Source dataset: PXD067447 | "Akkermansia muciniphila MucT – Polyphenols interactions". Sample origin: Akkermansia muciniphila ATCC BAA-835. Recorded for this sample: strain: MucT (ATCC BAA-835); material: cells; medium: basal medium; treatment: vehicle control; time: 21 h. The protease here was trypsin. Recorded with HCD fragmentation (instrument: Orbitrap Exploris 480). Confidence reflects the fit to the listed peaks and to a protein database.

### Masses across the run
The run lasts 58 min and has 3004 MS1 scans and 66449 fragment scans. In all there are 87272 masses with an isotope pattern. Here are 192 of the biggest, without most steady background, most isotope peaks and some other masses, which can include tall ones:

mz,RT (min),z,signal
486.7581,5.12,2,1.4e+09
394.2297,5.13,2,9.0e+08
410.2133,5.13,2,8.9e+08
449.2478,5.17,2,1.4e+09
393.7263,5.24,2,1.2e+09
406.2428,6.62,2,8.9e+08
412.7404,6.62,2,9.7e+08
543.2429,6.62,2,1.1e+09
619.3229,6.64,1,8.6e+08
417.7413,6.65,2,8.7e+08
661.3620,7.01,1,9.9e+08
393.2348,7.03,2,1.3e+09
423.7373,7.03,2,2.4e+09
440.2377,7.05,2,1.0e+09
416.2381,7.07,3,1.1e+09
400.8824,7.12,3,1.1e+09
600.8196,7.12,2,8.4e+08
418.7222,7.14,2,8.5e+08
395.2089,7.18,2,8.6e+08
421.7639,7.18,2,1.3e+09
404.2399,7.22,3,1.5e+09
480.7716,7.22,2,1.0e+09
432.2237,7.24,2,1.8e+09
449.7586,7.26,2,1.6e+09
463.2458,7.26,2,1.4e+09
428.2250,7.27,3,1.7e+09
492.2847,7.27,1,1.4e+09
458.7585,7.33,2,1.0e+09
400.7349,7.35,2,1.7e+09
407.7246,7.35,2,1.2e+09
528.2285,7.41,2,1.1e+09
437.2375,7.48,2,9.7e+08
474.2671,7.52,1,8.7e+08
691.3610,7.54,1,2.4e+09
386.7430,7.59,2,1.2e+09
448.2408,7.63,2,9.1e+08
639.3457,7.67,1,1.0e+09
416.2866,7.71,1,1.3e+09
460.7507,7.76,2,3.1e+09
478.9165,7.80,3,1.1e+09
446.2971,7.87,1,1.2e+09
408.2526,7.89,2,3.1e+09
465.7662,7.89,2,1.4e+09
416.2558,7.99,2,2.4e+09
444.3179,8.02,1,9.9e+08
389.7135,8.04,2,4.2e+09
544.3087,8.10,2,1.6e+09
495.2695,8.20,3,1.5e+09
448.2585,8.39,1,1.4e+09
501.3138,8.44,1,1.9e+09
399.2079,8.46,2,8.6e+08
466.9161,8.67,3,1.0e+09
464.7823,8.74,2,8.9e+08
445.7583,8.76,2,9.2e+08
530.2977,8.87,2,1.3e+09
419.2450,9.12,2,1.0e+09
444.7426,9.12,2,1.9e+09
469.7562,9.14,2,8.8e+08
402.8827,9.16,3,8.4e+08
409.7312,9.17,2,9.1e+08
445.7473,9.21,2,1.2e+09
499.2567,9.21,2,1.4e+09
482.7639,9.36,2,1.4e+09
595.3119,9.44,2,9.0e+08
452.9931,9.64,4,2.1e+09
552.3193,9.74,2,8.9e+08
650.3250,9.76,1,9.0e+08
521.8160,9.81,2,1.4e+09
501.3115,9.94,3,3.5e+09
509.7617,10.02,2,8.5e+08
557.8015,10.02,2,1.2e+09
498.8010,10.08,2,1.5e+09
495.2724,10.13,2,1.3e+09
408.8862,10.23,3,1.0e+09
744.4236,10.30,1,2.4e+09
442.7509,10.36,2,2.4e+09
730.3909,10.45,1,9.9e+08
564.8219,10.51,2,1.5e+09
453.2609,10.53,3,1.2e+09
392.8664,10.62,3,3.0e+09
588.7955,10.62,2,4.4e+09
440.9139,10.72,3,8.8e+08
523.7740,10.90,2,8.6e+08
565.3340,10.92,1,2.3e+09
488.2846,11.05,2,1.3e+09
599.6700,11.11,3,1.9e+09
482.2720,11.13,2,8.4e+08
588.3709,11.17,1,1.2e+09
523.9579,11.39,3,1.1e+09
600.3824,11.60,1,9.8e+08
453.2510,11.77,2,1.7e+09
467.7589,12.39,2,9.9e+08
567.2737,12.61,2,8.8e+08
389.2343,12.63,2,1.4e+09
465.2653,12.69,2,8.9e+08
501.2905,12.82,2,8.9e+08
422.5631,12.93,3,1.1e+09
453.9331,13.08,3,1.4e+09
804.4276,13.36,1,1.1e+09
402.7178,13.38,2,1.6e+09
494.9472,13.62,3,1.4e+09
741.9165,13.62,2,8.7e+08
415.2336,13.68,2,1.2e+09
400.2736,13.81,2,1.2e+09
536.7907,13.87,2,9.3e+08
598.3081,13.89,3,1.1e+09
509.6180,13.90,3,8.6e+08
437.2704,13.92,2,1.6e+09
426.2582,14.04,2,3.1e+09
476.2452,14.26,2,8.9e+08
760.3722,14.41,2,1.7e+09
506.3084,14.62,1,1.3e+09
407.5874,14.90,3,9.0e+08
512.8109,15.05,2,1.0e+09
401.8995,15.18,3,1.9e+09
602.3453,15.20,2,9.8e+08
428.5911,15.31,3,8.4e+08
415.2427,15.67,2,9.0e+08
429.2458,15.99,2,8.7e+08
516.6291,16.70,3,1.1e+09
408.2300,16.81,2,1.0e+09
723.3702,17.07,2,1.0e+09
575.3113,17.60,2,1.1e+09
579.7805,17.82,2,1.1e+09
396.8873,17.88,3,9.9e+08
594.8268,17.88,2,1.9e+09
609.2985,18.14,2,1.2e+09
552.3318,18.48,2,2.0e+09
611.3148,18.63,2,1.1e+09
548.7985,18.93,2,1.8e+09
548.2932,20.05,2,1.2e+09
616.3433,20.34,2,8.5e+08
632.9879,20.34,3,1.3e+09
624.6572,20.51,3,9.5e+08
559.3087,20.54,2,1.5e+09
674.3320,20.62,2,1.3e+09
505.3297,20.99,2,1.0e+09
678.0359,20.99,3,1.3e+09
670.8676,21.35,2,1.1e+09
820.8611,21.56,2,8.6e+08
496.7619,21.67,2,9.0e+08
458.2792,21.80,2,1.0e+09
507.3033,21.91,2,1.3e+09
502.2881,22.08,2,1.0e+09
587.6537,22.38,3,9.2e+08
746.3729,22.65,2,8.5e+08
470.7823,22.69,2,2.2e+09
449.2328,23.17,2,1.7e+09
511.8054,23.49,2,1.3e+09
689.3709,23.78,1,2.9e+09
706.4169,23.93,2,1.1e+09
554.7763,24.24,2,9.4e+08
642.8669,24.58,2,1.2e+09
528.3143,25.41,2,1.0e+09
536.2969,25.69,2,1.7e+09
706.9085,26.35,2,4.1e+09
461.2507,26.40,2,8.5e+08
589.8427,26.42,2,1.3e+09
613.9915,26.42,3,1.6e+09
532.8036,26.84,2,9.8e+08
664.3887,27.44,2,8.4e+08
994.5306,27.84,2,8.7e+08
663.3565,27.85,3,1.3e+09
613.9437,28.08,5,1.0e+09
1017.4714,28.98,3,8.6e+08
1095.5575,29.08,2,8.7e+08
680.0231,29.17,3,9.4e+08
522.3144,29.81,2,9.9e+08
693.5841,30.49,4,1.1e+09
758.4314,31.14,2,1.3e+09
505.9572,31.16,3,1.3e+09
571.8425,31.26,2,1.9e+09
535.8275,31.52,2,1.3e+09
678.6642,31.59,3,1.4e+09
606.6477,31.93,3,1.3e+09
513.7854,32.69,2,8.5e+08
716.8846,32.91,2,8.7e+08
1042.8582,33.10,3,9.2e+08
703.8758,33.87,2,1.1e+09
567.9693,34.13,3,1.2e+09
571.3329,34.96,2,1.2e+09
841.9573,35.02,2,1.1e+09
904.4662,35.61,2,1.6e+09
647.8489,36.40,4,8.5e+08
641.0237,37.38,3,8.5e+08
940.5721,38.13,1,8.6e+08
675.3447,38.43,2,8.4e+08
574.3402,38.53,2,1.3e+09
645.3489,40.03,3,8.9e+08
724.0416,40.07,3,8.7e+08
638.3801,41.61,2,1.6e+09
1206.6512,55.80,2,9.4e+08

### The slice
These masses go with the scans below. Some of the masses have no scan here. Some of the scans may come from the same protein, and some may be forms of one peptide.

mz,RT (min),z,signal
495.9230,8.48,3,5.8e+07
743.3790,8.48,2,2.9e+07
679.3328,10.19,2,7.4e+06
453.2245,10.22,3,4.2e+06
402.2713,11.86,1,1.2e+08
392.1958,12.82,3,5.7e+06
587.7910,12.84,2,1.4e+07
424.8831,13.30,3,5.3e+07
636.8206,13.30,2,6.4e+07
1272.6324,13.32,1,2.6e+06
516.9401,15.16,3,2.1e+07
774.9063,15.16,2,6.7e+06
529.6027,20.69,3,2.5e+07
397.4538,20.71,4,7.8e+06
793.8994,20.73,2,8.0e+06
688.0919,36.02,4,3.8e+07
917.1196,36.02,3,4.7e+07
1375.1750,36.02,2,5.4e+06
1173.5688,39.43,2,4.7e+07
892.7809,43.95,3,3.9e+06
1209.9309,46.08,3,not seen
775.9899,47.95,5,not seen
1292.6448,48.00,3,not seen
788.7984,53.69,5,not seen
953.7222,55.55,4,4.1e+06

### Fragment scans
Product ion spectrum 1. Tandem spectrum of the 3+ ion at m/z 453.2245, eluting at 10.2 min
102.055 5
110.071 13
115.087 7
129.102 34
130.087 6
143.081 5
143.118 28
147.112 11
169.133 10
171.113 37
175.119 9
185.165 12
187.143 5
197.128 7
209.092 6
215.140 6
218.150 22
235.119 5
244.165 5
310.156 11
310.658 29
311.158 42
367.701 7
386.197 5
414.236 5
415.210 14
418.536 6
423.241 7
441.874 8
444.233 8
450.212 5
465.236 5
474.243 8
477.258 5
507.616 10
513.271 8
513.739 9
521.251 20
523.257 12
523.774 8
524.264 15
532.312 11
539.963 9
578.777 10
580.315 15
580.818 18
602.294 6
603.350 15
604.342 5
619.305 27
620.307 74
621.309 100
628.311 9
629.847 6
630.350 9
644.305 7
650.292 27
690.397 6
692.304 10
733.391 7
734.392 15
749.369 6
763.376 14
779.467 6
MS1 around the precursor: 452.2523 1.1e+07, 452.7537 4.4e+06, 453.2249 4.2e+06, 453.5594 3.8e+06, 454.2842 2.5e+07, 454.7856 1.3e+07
What each peak is: y(1) at 147.11 | y(2) at 218.15 | y(5) at 532.31 | y(6) at 603.35 | y(8) 2+ at 423.24 | y(12) 3+ at 415.21 | y(1)-H2O at 129.10 | y(1)-NH3 at 130.09 | y(8)-H2O 2+ at 414.24 | imm. E at 102.06
Proposed peptide: NPGDEELAAKDAK
Probability correct: 0.90

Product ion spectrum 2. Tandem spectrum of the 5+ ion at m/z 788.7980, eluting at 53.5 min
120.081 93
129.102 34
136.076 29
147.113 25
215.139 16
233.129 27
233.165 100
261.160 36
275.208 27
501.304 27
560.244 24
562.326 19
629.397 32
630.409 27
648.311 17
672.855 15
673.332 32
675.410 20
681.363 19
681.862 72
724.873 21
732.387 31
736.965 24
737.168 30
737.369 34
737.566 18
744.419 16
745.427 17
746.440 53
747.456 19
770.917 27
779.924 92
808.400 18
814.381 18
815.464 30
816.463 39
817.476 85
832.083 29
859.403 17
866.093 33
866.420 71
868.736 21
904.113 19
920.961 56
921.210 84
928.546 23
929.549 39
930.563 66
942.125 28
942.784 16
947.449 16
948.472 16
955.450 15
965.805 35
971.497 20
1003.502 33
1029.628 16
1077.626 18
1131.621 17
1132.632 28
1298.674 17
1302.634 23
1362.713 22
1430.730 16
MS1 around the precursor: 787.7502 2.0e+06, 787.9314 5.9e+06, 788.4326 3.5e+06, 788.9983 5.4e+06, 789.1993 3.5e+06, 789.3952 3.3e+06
What each peak is: y(1) at 147.11 | y(2) at 275.21 | y(6) at 675.41 | y(7) at 746.44 | y(8) at 817.48 | y(9) at 930.56 | y(10) at 1077.63 | b(2) at 261.16 | y(1)-H2O at 129.10 | a(2) at 233.17 | int PYANN at 560.24 | int PYANNL at 673.33 | imm. F at 120.08 | imm. Y at 136.08
Proposed peptide: LFPYANNLLANLCAGSKEHEQEAEGYFLAALESAKK
Probability correct: 0.90

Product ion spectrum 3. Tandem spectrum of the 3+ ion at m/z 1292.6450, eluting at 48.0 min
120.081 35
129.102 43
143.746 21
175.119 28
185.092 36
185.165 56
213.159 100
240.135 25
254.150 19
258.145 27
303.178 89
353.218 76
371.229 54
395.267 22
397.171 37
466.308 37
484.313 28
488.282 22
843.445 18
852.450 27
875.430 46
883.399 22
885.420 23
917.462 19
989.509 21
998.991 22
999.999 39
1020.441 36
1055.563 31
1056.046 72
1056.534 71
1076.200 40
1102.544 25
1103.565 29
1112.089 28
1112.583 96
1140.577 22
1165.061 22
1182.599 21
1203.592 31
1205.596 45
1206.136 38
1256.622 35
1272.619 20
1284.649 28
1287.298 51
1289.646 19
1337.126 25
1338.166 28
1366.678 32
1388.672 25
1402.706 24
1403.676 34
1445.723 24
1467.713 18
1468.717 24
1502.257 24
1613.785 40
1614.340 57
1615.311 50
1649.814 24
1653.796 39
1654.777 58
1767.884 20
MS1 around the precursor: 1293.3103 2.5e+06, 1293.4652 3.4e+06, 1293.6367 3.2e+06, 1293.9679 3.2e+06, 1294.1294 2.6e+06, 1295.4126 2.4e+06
What each peak is: y(1) at 175.12 | y(4) at 488.28 | y(8) at 875.43 | y(10) at 1102.54 | y(11) at 1203.59 | y(12) at 1366.68 | y(13) at 1467.71 | y(15) at 1653.80 | b(11) at 1402.71 | b(15) 2+ at 917.46 | b(16) 2+ at 998.99 | b(18) 2+ at 1112.09 | b(19) 2+ at 1140.58 | y(21)-NH3 2+ at 1165.06 | b(14)-NH3 2+ at 843.45 | b(18)-NH3 2+ at 1103.57 | imm. F at 120.08 | y(13) isotope at 1468.72
Proposed peptide: FVKEYRDSTYLKTAMYLLGETYTNLGNTDEAIR
Probability correct: 0.90

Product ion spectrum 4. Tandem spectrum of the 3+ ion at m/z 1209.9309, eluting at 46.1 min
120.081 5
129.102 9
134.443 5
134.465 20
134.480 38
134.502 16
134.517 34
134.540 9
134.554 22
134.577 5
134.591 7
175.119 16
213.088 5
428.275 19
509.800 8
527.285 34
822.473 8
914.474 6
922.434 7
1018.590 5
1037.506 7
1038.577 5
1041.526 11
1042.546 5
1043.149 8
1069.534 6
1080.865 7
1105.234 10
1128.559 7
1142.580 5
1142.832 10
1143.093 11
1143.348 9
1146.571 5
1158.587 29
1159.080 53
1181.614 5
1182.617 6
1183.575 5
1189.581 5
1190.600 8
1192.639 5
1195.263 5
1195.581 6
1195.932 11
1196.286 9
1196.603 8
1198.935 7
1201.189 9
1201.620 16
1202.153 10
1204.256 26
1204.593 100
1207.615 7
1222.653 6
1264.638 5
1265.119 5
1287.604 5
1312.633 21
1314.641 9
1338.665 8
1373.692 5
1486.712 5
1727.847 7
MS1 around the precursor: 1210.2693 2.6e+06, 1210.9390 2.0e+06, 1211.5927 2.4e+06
What each peak is: y(1) at 175.12 | y(8) 2+ at 527.29 | y(20) 2+ at 1158.59 | y(22) 2+ at 1264.64 | b(11) at 1312.63 | y(10)-NH3 at 1314.64 | precursor-NH3 3+ at 1204.26 | imm. F at 120.08 | y(20) 2+ isotope at 1159.08 | precursor-NH3 3+ isotope at 1204.59
Proposed peptide: SFTNYIARFPDKGEANMAAVLYDRAFNYLNR
Probability correct: 0.60

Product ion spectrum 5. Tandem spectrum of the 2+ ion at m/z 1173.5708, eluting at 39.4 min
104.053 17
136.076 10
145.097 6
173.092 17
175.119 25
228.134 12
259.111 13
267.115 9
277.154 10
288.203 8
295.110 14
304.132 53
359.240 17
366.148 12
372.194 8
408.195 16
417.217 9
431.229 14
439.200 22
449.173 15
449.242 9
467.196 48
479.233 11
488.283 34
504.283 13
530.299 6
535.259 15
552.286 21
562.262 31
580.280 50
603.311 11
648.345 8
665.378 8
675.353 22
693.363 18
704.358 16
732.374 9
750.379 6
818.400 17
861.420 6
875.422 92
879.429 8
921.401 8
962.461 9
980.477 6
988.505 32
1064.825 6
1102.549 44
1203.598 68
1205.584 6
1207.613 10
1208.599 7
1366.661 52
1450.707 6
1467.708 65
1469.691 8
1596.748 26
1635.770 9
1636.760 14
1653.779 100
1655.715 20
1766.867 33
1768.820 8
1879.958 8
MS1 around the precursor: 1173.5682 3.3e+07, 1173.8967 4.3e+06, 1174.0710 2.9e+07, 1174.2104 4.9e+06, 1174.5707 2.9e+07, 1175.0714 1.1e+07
Relative to scan 3, this peptide measures about 1529.79 Da lighter. The peaks in common include that scan's y(1), y(4), y(8), y(10), y(11), y(12), y(13) and y(15).
What each peak is: y(1) at 175.12 | y(2) at 288.20 | y(3) at 359.24 | y(4) at 488.28 | y(5) at 603.31 | y(6) at 704.36 | y(7) at 818.40 | y(8) at 875.42 | y(9) at 988.51 | y(10) at 1102.55 | y(11) at 1203.60 | y(12) at 1366.66 | y(13) at 1467.71 | y(14) at 1596.75 | y(15) at 1653.78 | y(16) at 1766.87 | b(2) at 173.09 | b(3) at 304.13 | b(4) at 467.20 | b(5) at 580.28 | b(6) at 693.36 | b(7) at 750.38 | b(8) at 879.43 | b(9) at 980.48 | y(15)-H2O at 1635.77 | y(15)-NH3 at 1636.76 | b(6)-H2O at 675.35 | b(7)-H2O at 732.37 | b(8)-H2O at 861.42 | b(9)-H2O at 962.46 | a(2) at 145.10 | a(4) at 439.20 | a(5) at 552.29 | int NL at 228.13 | int MY-CO at 267.12 | int YL at 277.15 | int MY at 295.11 | int AMY at 366.15 | int MYL at 408.20 | int AMYL at 479.23 | imm. M at 104.05 | imm. Y at 136.08
Proposed peptide: TAMYLLGETYTNLGNTDEAIR
Probability correct: 0.99

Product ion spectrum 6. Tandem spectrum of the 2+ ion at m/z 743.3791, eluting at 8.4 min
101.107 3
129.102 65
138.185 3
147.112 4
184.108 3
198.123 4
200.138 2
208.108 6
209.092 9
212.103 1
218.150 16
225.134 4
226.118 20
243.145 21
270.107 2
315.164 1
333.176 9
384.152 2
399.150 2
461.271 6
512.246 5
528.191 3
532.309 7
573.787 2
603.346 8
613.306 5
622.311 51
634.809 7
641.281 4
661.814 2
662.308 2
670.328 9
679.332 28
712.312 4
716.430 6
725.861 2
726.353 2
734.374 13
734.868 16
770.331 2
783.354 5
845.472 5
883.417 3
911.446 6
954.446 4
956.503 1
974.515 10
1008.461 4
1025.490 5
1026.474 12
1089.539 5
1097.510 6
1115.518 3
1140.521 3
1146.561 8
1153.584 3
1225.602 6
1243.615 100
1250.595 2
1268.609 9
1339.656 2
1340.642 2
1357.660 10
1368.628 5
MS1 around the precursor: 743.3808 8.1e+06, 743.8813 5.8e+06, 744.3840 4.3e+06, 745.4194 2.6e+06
Compared with scan 1, the neutral mass is about 128.09 Da heavier. The peaks in common include scan 1's y(1), y(2), y(5) and y(6).
What each peak is: y(1) at 147.11 | y(2) at 218.15 | y(3) at 333.18 | y(4) at 461.27 | y(5) at 532.31 | y(6) at 603.35 | y(7) at 716.43 | y(8) at 845.47 | y(9) at 974.52 | y(10) at 1089.54 | y(11) at 1146.56 | y(11) 2+ at 573.79 | y(12) at 1243.62 | y(12) 2+ at 622.31 | y(13) at 1357.66 | y(13) 2+ at 679.33 | b(2) at 243.15 | b(5) at 512.25 | b(7) at 770.33 | b(8) at 883.42 | b(9) at 954.45 | b(10) at 1025.49 | b(11) at 1153.58 | b(12) at 1268.61 | b(12) 2+ at 634.81 | b(13) at 1339.66 | b(13) 2+ at 670.33 | y(1)-H2O at 129.10 | y(2)-H2O at 200.14 | y(3)-H2O at 315.16 | y(9)-H2O at 956.50 | y(12)-H2O at 1225.60 | y(12)-H2O 2+ at 613.31 | y(13)-NH3 at 1340.64 | b(2)-H2O at 225.13 | b(2)-NH3 at 226.12 | b(10)-NH3 at 1008.46 | b(12)-H2O at 1250.60 | b(13)-NH3 2+ at 661.81 | a(1) at 101.11 | precursor-H2O 2+ at 734.37 | precursor-NH3 2+ at 734.87 | int NP-CO at 184.11 | int NP at 212.10 | int PGD at 270.11 | int NPGD at 384.15 | int PGDE at 399.15 | int PGDEE at 528.19 | int PGDEEL at 641.28
Proposed peptide: KNPGDEELAAKDAK
Probability correct: 0.99

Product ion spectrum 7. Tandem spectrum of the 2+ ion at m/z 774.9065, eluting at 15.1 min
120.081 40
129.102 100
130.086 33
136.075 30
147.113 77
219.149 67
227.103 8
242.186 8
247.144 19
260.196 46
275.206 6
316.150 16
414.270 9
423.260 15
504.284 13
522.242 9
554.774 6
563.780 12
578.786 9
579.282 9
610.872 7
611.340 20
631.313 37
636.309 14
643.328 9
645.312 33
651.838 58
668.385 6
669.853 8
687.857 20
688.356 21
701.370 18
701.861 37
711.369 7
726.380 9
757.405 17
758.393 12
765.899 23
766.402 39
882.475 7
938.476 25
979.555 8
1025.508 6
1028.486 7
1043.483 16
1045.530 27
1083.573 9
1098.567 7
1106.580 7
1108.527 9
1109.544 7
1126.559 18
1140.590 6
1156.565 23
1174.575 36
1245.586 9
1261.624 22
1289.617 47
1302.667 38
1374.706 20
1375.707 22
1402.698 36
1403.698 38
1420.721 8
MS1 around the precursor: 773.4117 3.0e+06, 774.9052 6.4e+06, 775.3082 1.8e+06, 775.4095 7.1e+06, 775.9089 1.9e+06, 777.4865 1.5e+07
What each peak is: y(1) at 147.11 | y(2) at 260.20 | y(3) at 423.26 | y(5) at 611.34 | y(7) at 882.48 | y(8) at 1045.53 | y(9) at 1174.58 | y(10) at 1302.67 | y(10) 2+ at 651.84 | y(11) 2+ at 701.37 | b(2) at 247.14 | b(4) at 504.28 | b(7) at 938.48 | b(8) at 1025.51 | b(9) at 1126.56 | b(9) 2+ at 563.78 | b(10) at 1289.62 | b(10) 2+ at 645.31 | b(11) at 1402.70 | b(11) 2+ at 701.86 | y(1)-H2O at 129.10 | y(1)-NH3 at 130.09 | y(2)-H2O at 242.19 | y(9)-H2O at 1156.57 | y(9)-H2O 2+ at 578.79 | y(9)-NH3 2+ at 579.28 | y(10)-NH3 2+ at 643.33 | b(9)-H2O 2+ at 554.77 | b(10)-H2O 2+ at 636.31 | a(2) at 219.15 | a(10) at 1261.62 | a(11) at 1374.71 | precursor-H2O 2+ at 765.90 | precursor-NH3 2+ at 766.40 | imm. F at 120.08 | imm. Y at 136.08 | a(11) isotope at 1375.71 | b(11) isotope at 1403.70
Proposed peptide: FVKEYRDSTYLK
Probability correct: 0.99

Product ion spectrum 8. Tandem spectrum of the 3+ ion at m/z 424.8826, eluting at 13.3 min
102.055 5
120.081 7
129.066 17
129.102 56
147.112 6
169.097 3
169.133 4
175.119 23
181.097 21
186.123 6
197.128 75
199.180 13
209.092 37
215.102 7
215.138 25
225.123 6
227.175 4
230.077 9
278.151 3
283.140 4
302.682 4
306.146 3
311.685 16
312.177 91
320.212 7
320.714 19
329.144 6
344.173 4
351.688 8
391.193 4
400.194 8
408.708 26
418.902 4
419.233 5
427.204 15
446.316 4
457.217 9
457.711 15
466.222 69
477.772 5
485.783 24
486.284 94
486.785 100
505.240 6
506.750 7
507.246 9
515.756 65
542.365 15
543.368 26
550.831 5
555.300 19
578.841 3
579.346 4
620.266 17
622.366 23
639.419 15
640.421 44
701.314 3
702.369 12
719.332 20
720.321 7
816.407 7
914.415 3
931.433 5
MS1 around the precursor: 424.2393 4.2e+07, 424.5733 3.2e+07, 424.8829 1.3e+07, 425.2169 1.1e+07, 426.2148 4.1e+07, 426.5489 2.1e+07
What each peak is: y(1) at 175.12 | y(2) at 312.18 | y(3) at 427.20 | y(4) at 555.30 | y(4) 2+ at 278.15 | y(5) at 702.37 | y(5) 2+ at 351.69 | y(6) at 816.41 | y(6) 2+ at 408.71 | y(7) at 931.43 | y(7) 2+ at 466.22 | y(8) 2+ at 515.76 | y(8) 3+ at 344.17 | y(6)-NH3 2+ at 400.19 | y(7)-NH3 at 914.42 | y(7)-H2O 2+ at 457.22 | y(7)-NH3 2+ at 457.71 | y(8)-H2O 2+ at 506.75 | y(8)-NH3 2+ at 507.25 | b(2)-H2O at 225.12 | b(6)-NH3 at 701.31 | a(1) at 102.06 | a(2) at 215.14 | int VDN at 329.14 | int DNFK at 505.24 | imm. F at 120.08
Proposed peptide: EIVDNFKDHR
Probability correct: 0.99

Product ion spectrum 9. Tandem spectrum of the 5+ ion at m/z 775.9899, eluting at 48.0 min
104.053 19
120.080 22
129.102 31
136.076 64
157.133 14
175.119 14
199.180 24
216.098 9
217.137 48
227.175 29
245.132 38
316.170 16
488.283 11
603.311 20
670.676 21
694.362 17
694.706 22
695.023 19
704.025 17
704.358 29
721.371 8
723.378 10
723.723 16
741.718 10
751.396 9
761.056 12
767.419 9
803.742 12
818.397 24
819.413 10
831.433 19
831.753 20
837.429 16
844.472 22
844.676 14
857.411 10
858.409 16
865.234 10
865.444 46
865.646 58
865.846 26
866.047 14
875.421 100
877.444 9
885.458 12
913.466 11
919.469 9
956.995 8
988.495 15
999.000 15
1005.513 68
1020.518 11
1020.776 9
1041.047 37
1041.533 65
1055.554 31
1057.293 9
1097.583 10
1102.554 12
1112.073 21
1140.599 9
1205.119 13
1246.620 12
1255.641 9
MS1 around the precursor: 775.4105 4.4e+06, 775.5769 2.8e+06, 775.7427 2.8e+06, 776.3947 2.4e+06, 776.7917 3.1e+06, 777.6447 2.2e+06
The same neutral mass as scan 3, at another charge and at about the same time. The peaks in common include that scan's b(16) 2+, b(18) 2+, b(19) 2+, y(1), y(4), y(8) and y(10).
What each peak is: y(1) at 175.12 | y(4) at 488.28 | y(5) at 603.31 | y(6) at 704.36 | y(7) at 818.40 | y(8) at 875.42 | y(9) at 988.50 | y(10) at 1102.55 | b(16) 2+ at 999.00 | b(17) 2+ at 1055.55 | b(17) 3+ at 704.03 | b(18) 2+ at 1112.07 | b(18) 3+ at 741.72 | b(19) 2+ at 1140.60 | b(20) 2+ at 1205.12 | b(20) 3+ at 803.74 | b(21) 2+ at 1255.64 | b(21) 3+ at 837.43 | y(8)-H2O at 857.41 | y(8)-NH3 at 858.41 | b(21)-H2O 2+ at 1246.62 | imm. M at 104.05 | imm. F at 120.08 | imm. Y at 136.08
Proposed peptide: FVKEYRDSTYLKTAMYLLGETYTNLGNTDEAIR
Probability correct: 0.90

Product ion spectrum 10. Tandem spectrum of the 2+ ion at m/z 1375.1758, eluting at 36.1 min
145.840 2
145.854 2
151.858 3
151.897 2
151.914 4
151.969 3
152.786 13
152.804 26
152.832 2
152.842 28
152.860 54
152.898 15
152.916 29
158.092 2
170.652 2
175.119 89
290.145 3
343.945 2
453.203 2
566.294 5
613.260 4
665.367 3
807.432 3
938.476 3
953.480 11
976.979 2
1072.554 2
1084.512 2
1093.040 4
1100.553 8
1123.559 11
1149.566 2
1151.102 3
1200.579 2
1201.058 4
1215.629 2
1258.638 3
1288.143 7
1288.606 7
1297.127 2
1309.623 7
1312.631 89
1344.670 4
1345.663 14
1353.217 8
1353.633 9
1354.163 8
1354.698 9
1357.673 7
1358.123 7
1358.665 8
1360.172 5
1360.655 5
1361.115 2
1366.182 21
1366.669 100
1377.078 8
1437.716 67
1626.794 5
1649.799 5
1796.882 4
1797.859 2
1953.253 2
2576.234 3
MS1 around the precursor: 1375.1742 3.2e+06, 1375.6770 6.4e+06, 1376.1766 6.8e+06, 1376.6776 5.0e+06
What each peak is: y(1) at 175.12 | y(2) at 290.15 | y(3) at 453.20 | y(4) at 566.29 | y(5) at 665.37 | y(7) at 807.43 | y(8) at 938.48 | y(10) at 1123.56 | y(12) at 1309.62 | y(13) at 1437.72 | y(15) at 1649.80 | y(16) at 1796.88 | y(17) 2+ at 976.98 | b(5) at 613.26 | b(8) at 953.48 | b(9) at 1100.55 | b(11) at 1312.63 | b(14) at 1626.79 | y(1)-NH3 at 158.09 | a(9) at 1072.55 | precursor-H2O 2+ at 1366.18 | precursor-NH3 2+ at 1366.67
Proposed peptide: SFTNYIARFPDKGEANMAAVLYDR
Probability correct: 0.99

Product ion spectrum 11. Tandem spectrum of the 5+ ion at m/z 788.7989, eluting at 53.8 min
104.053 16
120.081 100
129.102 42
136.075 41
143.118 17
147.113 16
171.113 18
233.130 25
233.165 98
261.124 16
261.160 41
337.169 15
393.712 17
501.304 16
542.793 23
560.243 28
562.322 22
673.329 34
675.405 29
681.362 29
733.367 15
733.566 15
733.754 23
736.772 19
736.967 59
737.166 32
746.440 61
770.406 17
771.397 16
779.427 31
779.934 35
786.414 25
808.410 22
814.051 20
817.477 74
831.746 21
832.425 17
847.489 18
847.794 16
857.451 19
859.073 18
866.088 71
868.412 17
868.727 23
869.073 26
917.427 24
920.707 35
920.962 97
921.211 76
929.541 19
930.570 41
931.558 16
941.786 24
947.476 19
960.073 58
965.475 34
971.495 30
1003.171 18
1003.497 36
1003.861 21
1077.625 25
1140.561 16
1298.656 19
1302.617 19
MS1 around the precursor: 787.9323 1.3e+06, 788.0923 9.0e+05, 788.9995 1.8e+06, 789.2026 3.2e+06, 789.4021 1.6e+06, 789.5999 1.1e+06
Same precursor as scan 2 and at about the same time. Recurring here: scan 2's b(2), y(1), y(6), y(7), y(8), y(9) and y(10).
What each peak is: y(1) at 147.11 | y(5) at 562.32 | y(6) at 675.41 | y(7) at 746.44 | y(8) at 817.48 | y(9) at 930.57 | y(10) at 1077.63 | y(23) 3+ at 831.75 | y(24) 3+ at 866.09 | y(26) 3+ at 941.79 | y(27) 3+ at 965.48 | y(28) 3+ at 1003.17 | y(32) 3+ at 1140.56 | y(34) 5+ at 736.77 | b(2) at 261.16 | y(1)-H2O at 129.10 | a(2) at 233.17 | int PYANN at 560.24 | int PYANNL at 673.33 | imm. F at 120.08 | imm. Y at 136.08 | y(34) 5+ isotope at 736.97 | y(34) 5+ 2nd isotope at 737.17 | y(28) 3+ isotope at 1003.50
Proposed peptide: LFPYANNLLANLCAGSKEHEQEAEGYFLAALESAKK
Probability correct: 0.90

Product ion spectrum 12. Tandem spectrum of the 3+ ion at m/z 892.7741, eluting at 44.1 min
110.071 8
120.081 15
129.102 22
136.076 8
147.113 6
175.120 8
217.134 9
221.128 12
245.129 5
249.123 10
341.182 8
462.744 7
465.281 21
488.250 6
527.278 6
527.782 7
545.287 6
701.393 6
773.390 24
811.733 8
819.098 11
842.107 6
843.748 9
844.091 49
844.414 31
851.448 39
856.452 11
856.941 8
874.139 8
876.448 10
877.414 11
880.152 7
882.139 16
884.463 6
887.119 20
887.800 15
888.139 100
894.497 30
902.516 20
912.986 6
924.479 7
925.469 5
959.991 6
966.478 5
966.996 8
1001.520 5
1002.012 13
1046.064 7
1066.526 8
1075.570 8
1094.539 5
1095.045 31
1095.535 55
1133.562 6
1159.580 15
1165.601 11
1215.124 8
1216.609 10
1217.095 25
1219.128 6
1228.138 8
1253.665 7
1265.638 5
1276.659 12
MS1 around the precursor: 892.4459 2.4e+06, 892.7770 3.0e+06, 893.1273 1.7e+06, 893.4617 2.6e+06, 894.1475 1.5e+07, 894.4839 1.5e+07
What each peak is: no assignments
Proposed peptide: not identified

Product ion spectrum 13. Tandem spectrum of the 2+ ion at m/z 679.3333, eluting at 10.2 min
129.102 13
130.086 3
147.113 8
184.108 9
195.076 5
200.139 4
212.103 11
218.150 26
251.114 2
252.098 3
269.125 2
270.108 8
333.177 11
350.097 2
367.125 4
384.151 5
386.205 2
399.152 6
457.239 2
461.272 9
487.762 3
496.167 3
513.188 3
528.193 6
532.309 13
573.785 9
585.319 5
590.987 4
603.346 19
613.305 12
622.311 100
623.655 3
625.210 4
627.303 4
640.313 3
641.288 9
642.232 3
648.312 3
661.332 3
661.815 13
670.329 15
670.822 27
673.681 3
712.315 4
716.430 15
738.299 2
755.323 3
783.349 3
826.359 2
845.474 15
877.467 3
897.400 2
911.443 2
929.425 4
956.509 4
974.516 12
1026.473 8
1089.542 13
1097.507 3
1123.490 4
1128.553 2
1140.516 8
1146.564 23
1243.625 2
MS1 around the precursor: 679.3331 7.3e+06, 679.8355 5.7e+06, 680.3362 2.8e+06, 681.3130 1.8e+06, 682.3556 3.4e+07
Same neutral mass as scan 1, in a different charge state and at about the same time. Recurring here: scan 1's y(1), y(2), y(5) and y(6).
What each peak is: y(1) at 147.11 | y(2) at 218.15 | y(3) at 333.18 | y(4) at 461.27 | y(5) at 532.31 | y(6) at 603.35 | y(7) at 716.43 | y(8) at 845.47 | y(9) at 974.52 | y(9) 2+ at 487.76 | y(10) at 1089.54 | y(11) at 1146.56 | y(11) 2+ at 573.79 | y(12) at 1243.63 | y(12) 2+ at 622.31 | b(2) at 212.10 | b(3) at 269.13 | b(4) at 384.15 | b(5) at 513.19 | b(6) at 642.23 | b(7) at 755.32 | b(8) at 826.36 | b(9) at 897.40 | b(11) at 1140.52 | y(1)-H2O at 129.10 | y(1)-NH3 at 130.09 | y(2)-H2O at 200.14 | y(9)-H2O at 956.51 | y(11)-H2O at 1128.55 | y(12)-H2O 2+ at 613.31 | b(2)-NH3 at 195.08 | b(3)-H2O at 251.11 | b(3)-NH3 at 252.10 | b(4)-NH3 at 367.13 | b(5)-NH3 at 496.17 | b(6)-NH3 at 625.21 | b(7)-NH3 at 738.30 | b(11)-NH3 at 1123.49 | a(2) at 184.11 | precursor-H2O 2+ at 670.33 | precursor-NH3 2+ at 670.82 | int PGD at 270.11 | int AAKD at 386.21 | int PGDE at 399.15 | int PGDEE at 528.19
Proposed peptide: NPGDEELAAKDAK
Probability correct: 0.99

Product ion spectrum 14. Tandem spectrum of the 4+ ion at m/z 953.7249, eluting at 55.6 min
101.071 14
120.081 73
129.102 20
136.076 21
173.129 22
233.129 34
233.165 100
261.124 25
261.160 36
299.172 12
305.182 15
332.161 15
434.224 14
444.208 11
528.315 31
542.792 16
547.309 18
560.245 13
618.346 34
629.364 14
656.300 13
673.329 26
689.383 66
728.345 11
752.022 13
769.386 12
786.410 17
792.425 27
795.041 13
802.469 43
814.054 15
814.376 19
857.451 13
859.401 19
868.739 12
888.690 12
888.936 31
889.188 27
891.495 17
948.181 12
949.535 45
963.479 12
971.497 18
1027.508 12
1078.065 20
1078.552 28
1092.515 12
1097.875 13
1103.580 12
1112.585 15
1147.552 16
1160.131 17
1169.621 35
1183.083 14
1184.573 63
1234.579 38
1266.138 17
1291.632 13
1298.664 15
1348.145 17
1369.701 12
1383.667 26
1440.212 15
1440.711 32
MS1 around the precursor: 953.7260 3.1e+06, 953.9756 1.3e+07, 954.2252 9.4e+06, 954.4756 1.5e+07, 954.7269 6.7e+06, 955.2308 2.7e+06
Relative to scan 2, the neutral mass is about 128.08 Da lighter. Shared peaks include scan 2's b(2). Moved by the same mass: scan 2's y(7) to 618.35 (y(6) here), y(8) to 689.38 (y(7) here), y(9) to 802.47 (y(8) here), y(10) to 949.54 (y(9) here).
What each peak is: y(3) at 305.18 | y(4) at 434.22 | y(5) at 547.31 | y(6) at 618.35 | y(7) at 689.38 | y(8) at 802.47 | y(9) at 949.54 | y(11) at 1169.62 | y(12) at 1298.66 | y(13) at 1369.70 | y(21) 2+ at 1147.55 | y(23) 2+ at 1234.58 | y(25) 2+ at 1348.15 | y(26) 2+ at 1383.67 | y(27) 2+ at 1440.21 | y(31) 3+ at 1097.88 | y(33) 3+ at 1184.57 | y(33) 4+ at 888.69 | b(2) at 261.16 | y(1)-H2O at 129.10 | a(2) at 233.17 | int PY-CO at 233.13 | int PY at 261.12 | int LAN at 299.17 | int PYA at 332.16 | int PYANN at 560.25 | int PYANNL at 673.33 | imm. Q at 101.07 | imm. F at 120.08 | imm. Y at 136.08 | y(33) 4+ isotope at 888.94 | y(33) 4+ 2nd isotope at 889.19 | y(27) 2+ isotope at 1440.71
Proposed peptide: LFPYANNLLANLCAGSKEHEQEAEGYFLAALESAK
Probability correct: 0.99

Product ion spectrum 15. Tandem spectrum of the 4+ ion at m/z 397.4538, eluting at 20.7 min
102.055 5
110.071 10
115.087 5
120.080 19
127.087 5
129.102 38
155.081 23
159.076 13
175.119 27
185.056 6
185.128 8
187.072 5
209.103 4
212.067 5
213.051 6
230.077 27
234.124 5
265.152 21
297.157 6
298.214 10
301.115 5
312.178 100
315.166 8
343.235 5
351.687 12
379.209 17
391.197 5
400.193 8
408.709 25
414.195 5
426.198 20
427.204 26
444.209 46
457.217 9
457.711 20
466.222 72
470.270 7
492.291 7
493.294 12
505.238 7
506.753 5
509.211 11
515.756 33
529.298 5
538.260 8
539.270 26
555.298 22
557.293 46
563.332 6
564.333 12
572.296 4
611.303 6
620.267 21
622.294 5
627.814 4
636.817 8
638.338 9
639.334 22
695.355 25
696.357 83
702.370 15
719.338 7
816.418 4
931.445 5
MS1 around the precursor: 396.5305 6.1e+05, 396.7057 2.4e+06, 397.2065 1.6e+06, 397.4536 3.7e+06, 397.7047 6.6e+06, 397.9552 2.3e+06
Compared with scan 8, this peptide measures about 314.16 Da heavier. Shared peaks include that scan's y(4), y(5), y(5) 2+, y(6), y(6) 2+, y(7), y(7) 2+ and y(8) 2+.
What each peak is: y(1) at 175.12 | y(2) at 312.18 | y(3) at 427.20 | y(4) at 555.30 | y(5) at 702.37 | y(5) 2+ at 351.69 | y(6) at 816.42 | y(6) 2+ at 408.71 | y(7) at 931.45 | y(7) 2+ at 466.22 | y(8) 2+ at 515.76 | y(9) 2+ at 572.30 | y(10) 2+ at 636.82 | b(2) at 187.07 | b(3) at 315.17 | b(4) at 444.21 | b(5) at 557.29 | y(6)-NH3 2+ at 400.19 | y(7)-H2O 2+ at 457.22 | y(7)-NH3 2+ at 457.71 | y(8)-H2O 2+ at 506.75 | y(10)-H2O 2+ at 627.81 | b(3)-H2O at 297.16 | b(4)-H2O at 426.20 | b(6)-NH3 at 639.33 | a(2) at 159.08 | a(5) at 529.30 | int DN at 230.08 | int FKD at 391.20 | int DNFK at 505.24 | imm. E at 102.06 | imm. H at 110.07 | imm. F at 120.08
Proposed peptide: DAKEIVDNFKDHR
Probability correct: 0.99

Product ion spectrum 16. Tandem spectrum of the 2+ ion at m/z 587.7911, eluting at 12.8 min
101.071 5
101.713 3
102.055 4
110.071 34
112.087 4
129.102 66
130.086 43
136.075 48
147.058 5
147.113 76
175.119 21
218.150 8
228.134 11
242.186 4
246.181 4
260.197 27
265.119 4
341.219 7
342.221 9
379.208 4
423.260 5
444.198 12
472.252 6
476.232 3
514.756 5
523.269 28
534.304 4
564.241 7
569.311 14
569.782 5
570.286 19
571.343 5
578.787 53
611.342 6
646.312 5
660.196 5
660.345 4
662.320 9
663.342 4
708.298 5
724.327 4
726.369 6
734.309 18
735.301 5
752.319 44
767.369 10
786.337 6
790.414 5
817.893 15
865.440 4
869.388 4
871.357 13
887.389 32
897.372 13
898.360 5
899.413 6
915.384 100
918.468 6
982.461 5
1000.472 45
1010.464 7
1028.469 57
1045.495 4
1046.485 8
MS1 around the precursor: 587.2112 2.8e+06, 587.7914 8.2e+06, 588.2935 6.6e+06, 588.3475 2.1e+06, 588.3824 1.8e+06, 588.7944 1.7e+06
Against scan 7, the neutral mass is about 374.23 Da lighter. The peaks in common include that scan's y(1), y(2), y(3) and y(5). Shifted by that mass: scan 7's b(7) to 564.24 (b(4) here), b(9) to 752.32 (b(6) here), b(10) to 915.38 (b(7) here), b(11) to 1028.47 (b(8) here).
What each peak is: y(1) at 147.11 | y(2) at 260.20 | y(3) at 423.26 | y(5) at 611.34 | y(6) at 726.37 | y(8) 2+ at 523.27 | b(4) at 564.24 | b(6) at 752.32 | b(7) at 915.38 | b(8) at 1028.47 | y(1)-H2O at 129.10 | y(1)-NH3 at 130.09 | y(2)-H2O at 242.19 | y(7)-NH3 at 865.44 | y(8)-NH3 2+ at 514.76 | b(6)-H2O at 734.31 | b(6)-NH3 at 735.30 | b(7)-H2O at 897.37 | b(7)-NH3 at 898.36 | b(8)-H2O at 1010.46 | a(1) at 102.06 | a(2) at 265.12 | a(6) at 724.33 | a(7) at 887.39 | a(8) at 1000.47 | precursor-H2O 2+ at 578.79 | imm. R-NH3 at 112.09 | imm. Y at 136.08
Proposed peptide: EYRDSTYLK
Probability correct: 0.99

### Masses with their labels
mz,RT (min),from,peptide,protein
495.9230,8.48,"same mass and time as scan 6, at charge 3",KNPGDEELAAKDAK,Tetratricopeptide TPR_2 repeat protein (B2UP12)
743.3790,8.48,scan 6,KNPGDEELAAKDAK,Tetratricopeptide TPR_2 repeat protein (B2UP12)
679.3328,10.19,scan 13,NPGDEELAAKDAK,Tetratricopeptide TPR_2 repeat protein (B2UP12)
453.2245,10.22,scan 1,NPGDEELAAKDAK,Tetratricopeptide TPR_2 repeat protein (B2UP12)
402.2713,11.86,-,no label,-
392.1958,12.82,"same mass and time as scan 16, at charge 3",EYRDSTYLK,Tetratricopeptide TPR_2 repeat protein (B2UP12)
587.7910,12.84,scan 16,EYRDSTYLK,Tetratricopeptide TPR_2 repeat protein (B2UP12)
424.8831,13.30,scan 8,EIVDNFKDHR,Tetratricopeptide TPR_2 repeat protein (B2UP12)
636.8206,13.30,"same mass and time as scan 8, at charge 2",EIVDNFKDHR,Tetratricopeptide TPR_2 repeat protein (B2UP12)
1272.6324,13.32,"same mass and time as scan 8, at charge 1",EIVDNFKDHR,Tetratricopeptide TPR_2 repeat protein (B2UP12)
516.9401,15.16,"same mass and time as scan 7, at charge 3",FVKEYRDSTYLK,Tetratricopeptide TPR_2 repeat protein (B2UP12)
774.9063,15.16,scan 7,FVKEYRDSTYLK,Tetratricopeptide TPR_2 repeat protein (B2UP12)
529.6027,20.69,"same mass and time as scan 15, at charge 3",DAKEIVDNFKDHR,Tetratricopeptide TPR_2 repeat protein (B2UP12)
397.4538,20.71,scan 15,DAKEIVDNFKDHR,Tetratricopeptide TPR_2 repeat protein (B2UP12)
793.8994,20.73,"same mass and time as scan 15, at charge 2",DAKEIVDNFKDHR,Tetratricopeptide TPR_2 repeat protein (B2UP12)
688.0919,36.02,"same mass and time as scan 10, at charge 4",SFTNYIARFPDKGEANMAAVLYDR,Tetratricopeptide TPR_2 repeat protein (B2UP12)
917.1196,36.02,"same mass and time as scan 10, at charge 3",SFTNYIARFPDKGEANMAAVLYDR,Tetratricopeptide TPR_2 repeat protein (B2UP12)
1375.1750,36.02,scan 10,SFTNYIARFPDKGEANMAAVLYDR,Tetratricopeptide TPR_2 repeat protein (B2UP12)
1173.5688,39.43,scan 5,TAMYLLGETYTNLGNTDEAIR,Tetratricopeptide TPR_2 repeat protein (B2UP12)
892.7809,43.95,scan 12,no label,-
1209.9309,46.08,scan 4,SFTNYIARFPDKGEANMAAVLYDRAFNYLNR (uncertain),"Tetratricopeptide TPR_2 repeat protein (B2UP12), if the peptide is right"
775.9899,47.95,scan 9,FVKEYRDSTYLKTAMYLLGETYTNLGNTDEAIR,Tetratricopeptide TPR_2 repeat protein (B2UP12)
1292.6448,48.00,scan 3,FVKEYRDSTYLKTAMYLLGETYTNLGNTDEAIR,Tetratricopeptide TPR_2 repeat protein (B2UP12)
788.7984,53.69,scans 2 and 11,LFPYANNLLANLCAGSKEHEQEAEGYFLAALESAKK,Tetratricopeptide TPR_2 repeat protein (B2UP12)
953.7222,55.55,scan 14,LFPYANNLLANLCAGSKEHEQEAEGYFLAALESAK,Tetratricopeptide TPR_2 repeat protein (B2UP12)

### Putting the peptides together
- Scans 1, 2, 3, 5, 6, 7, 8, 9, 10, 11, 13, 14, 15 and 16: 11 peptides of Tetratricopeptide TPR_2 repeat protein (Amuc_0544, B2UP12). These scans cover residues 485-541 and 549-608 of its 1077 residues. Scan 4 may belong here too.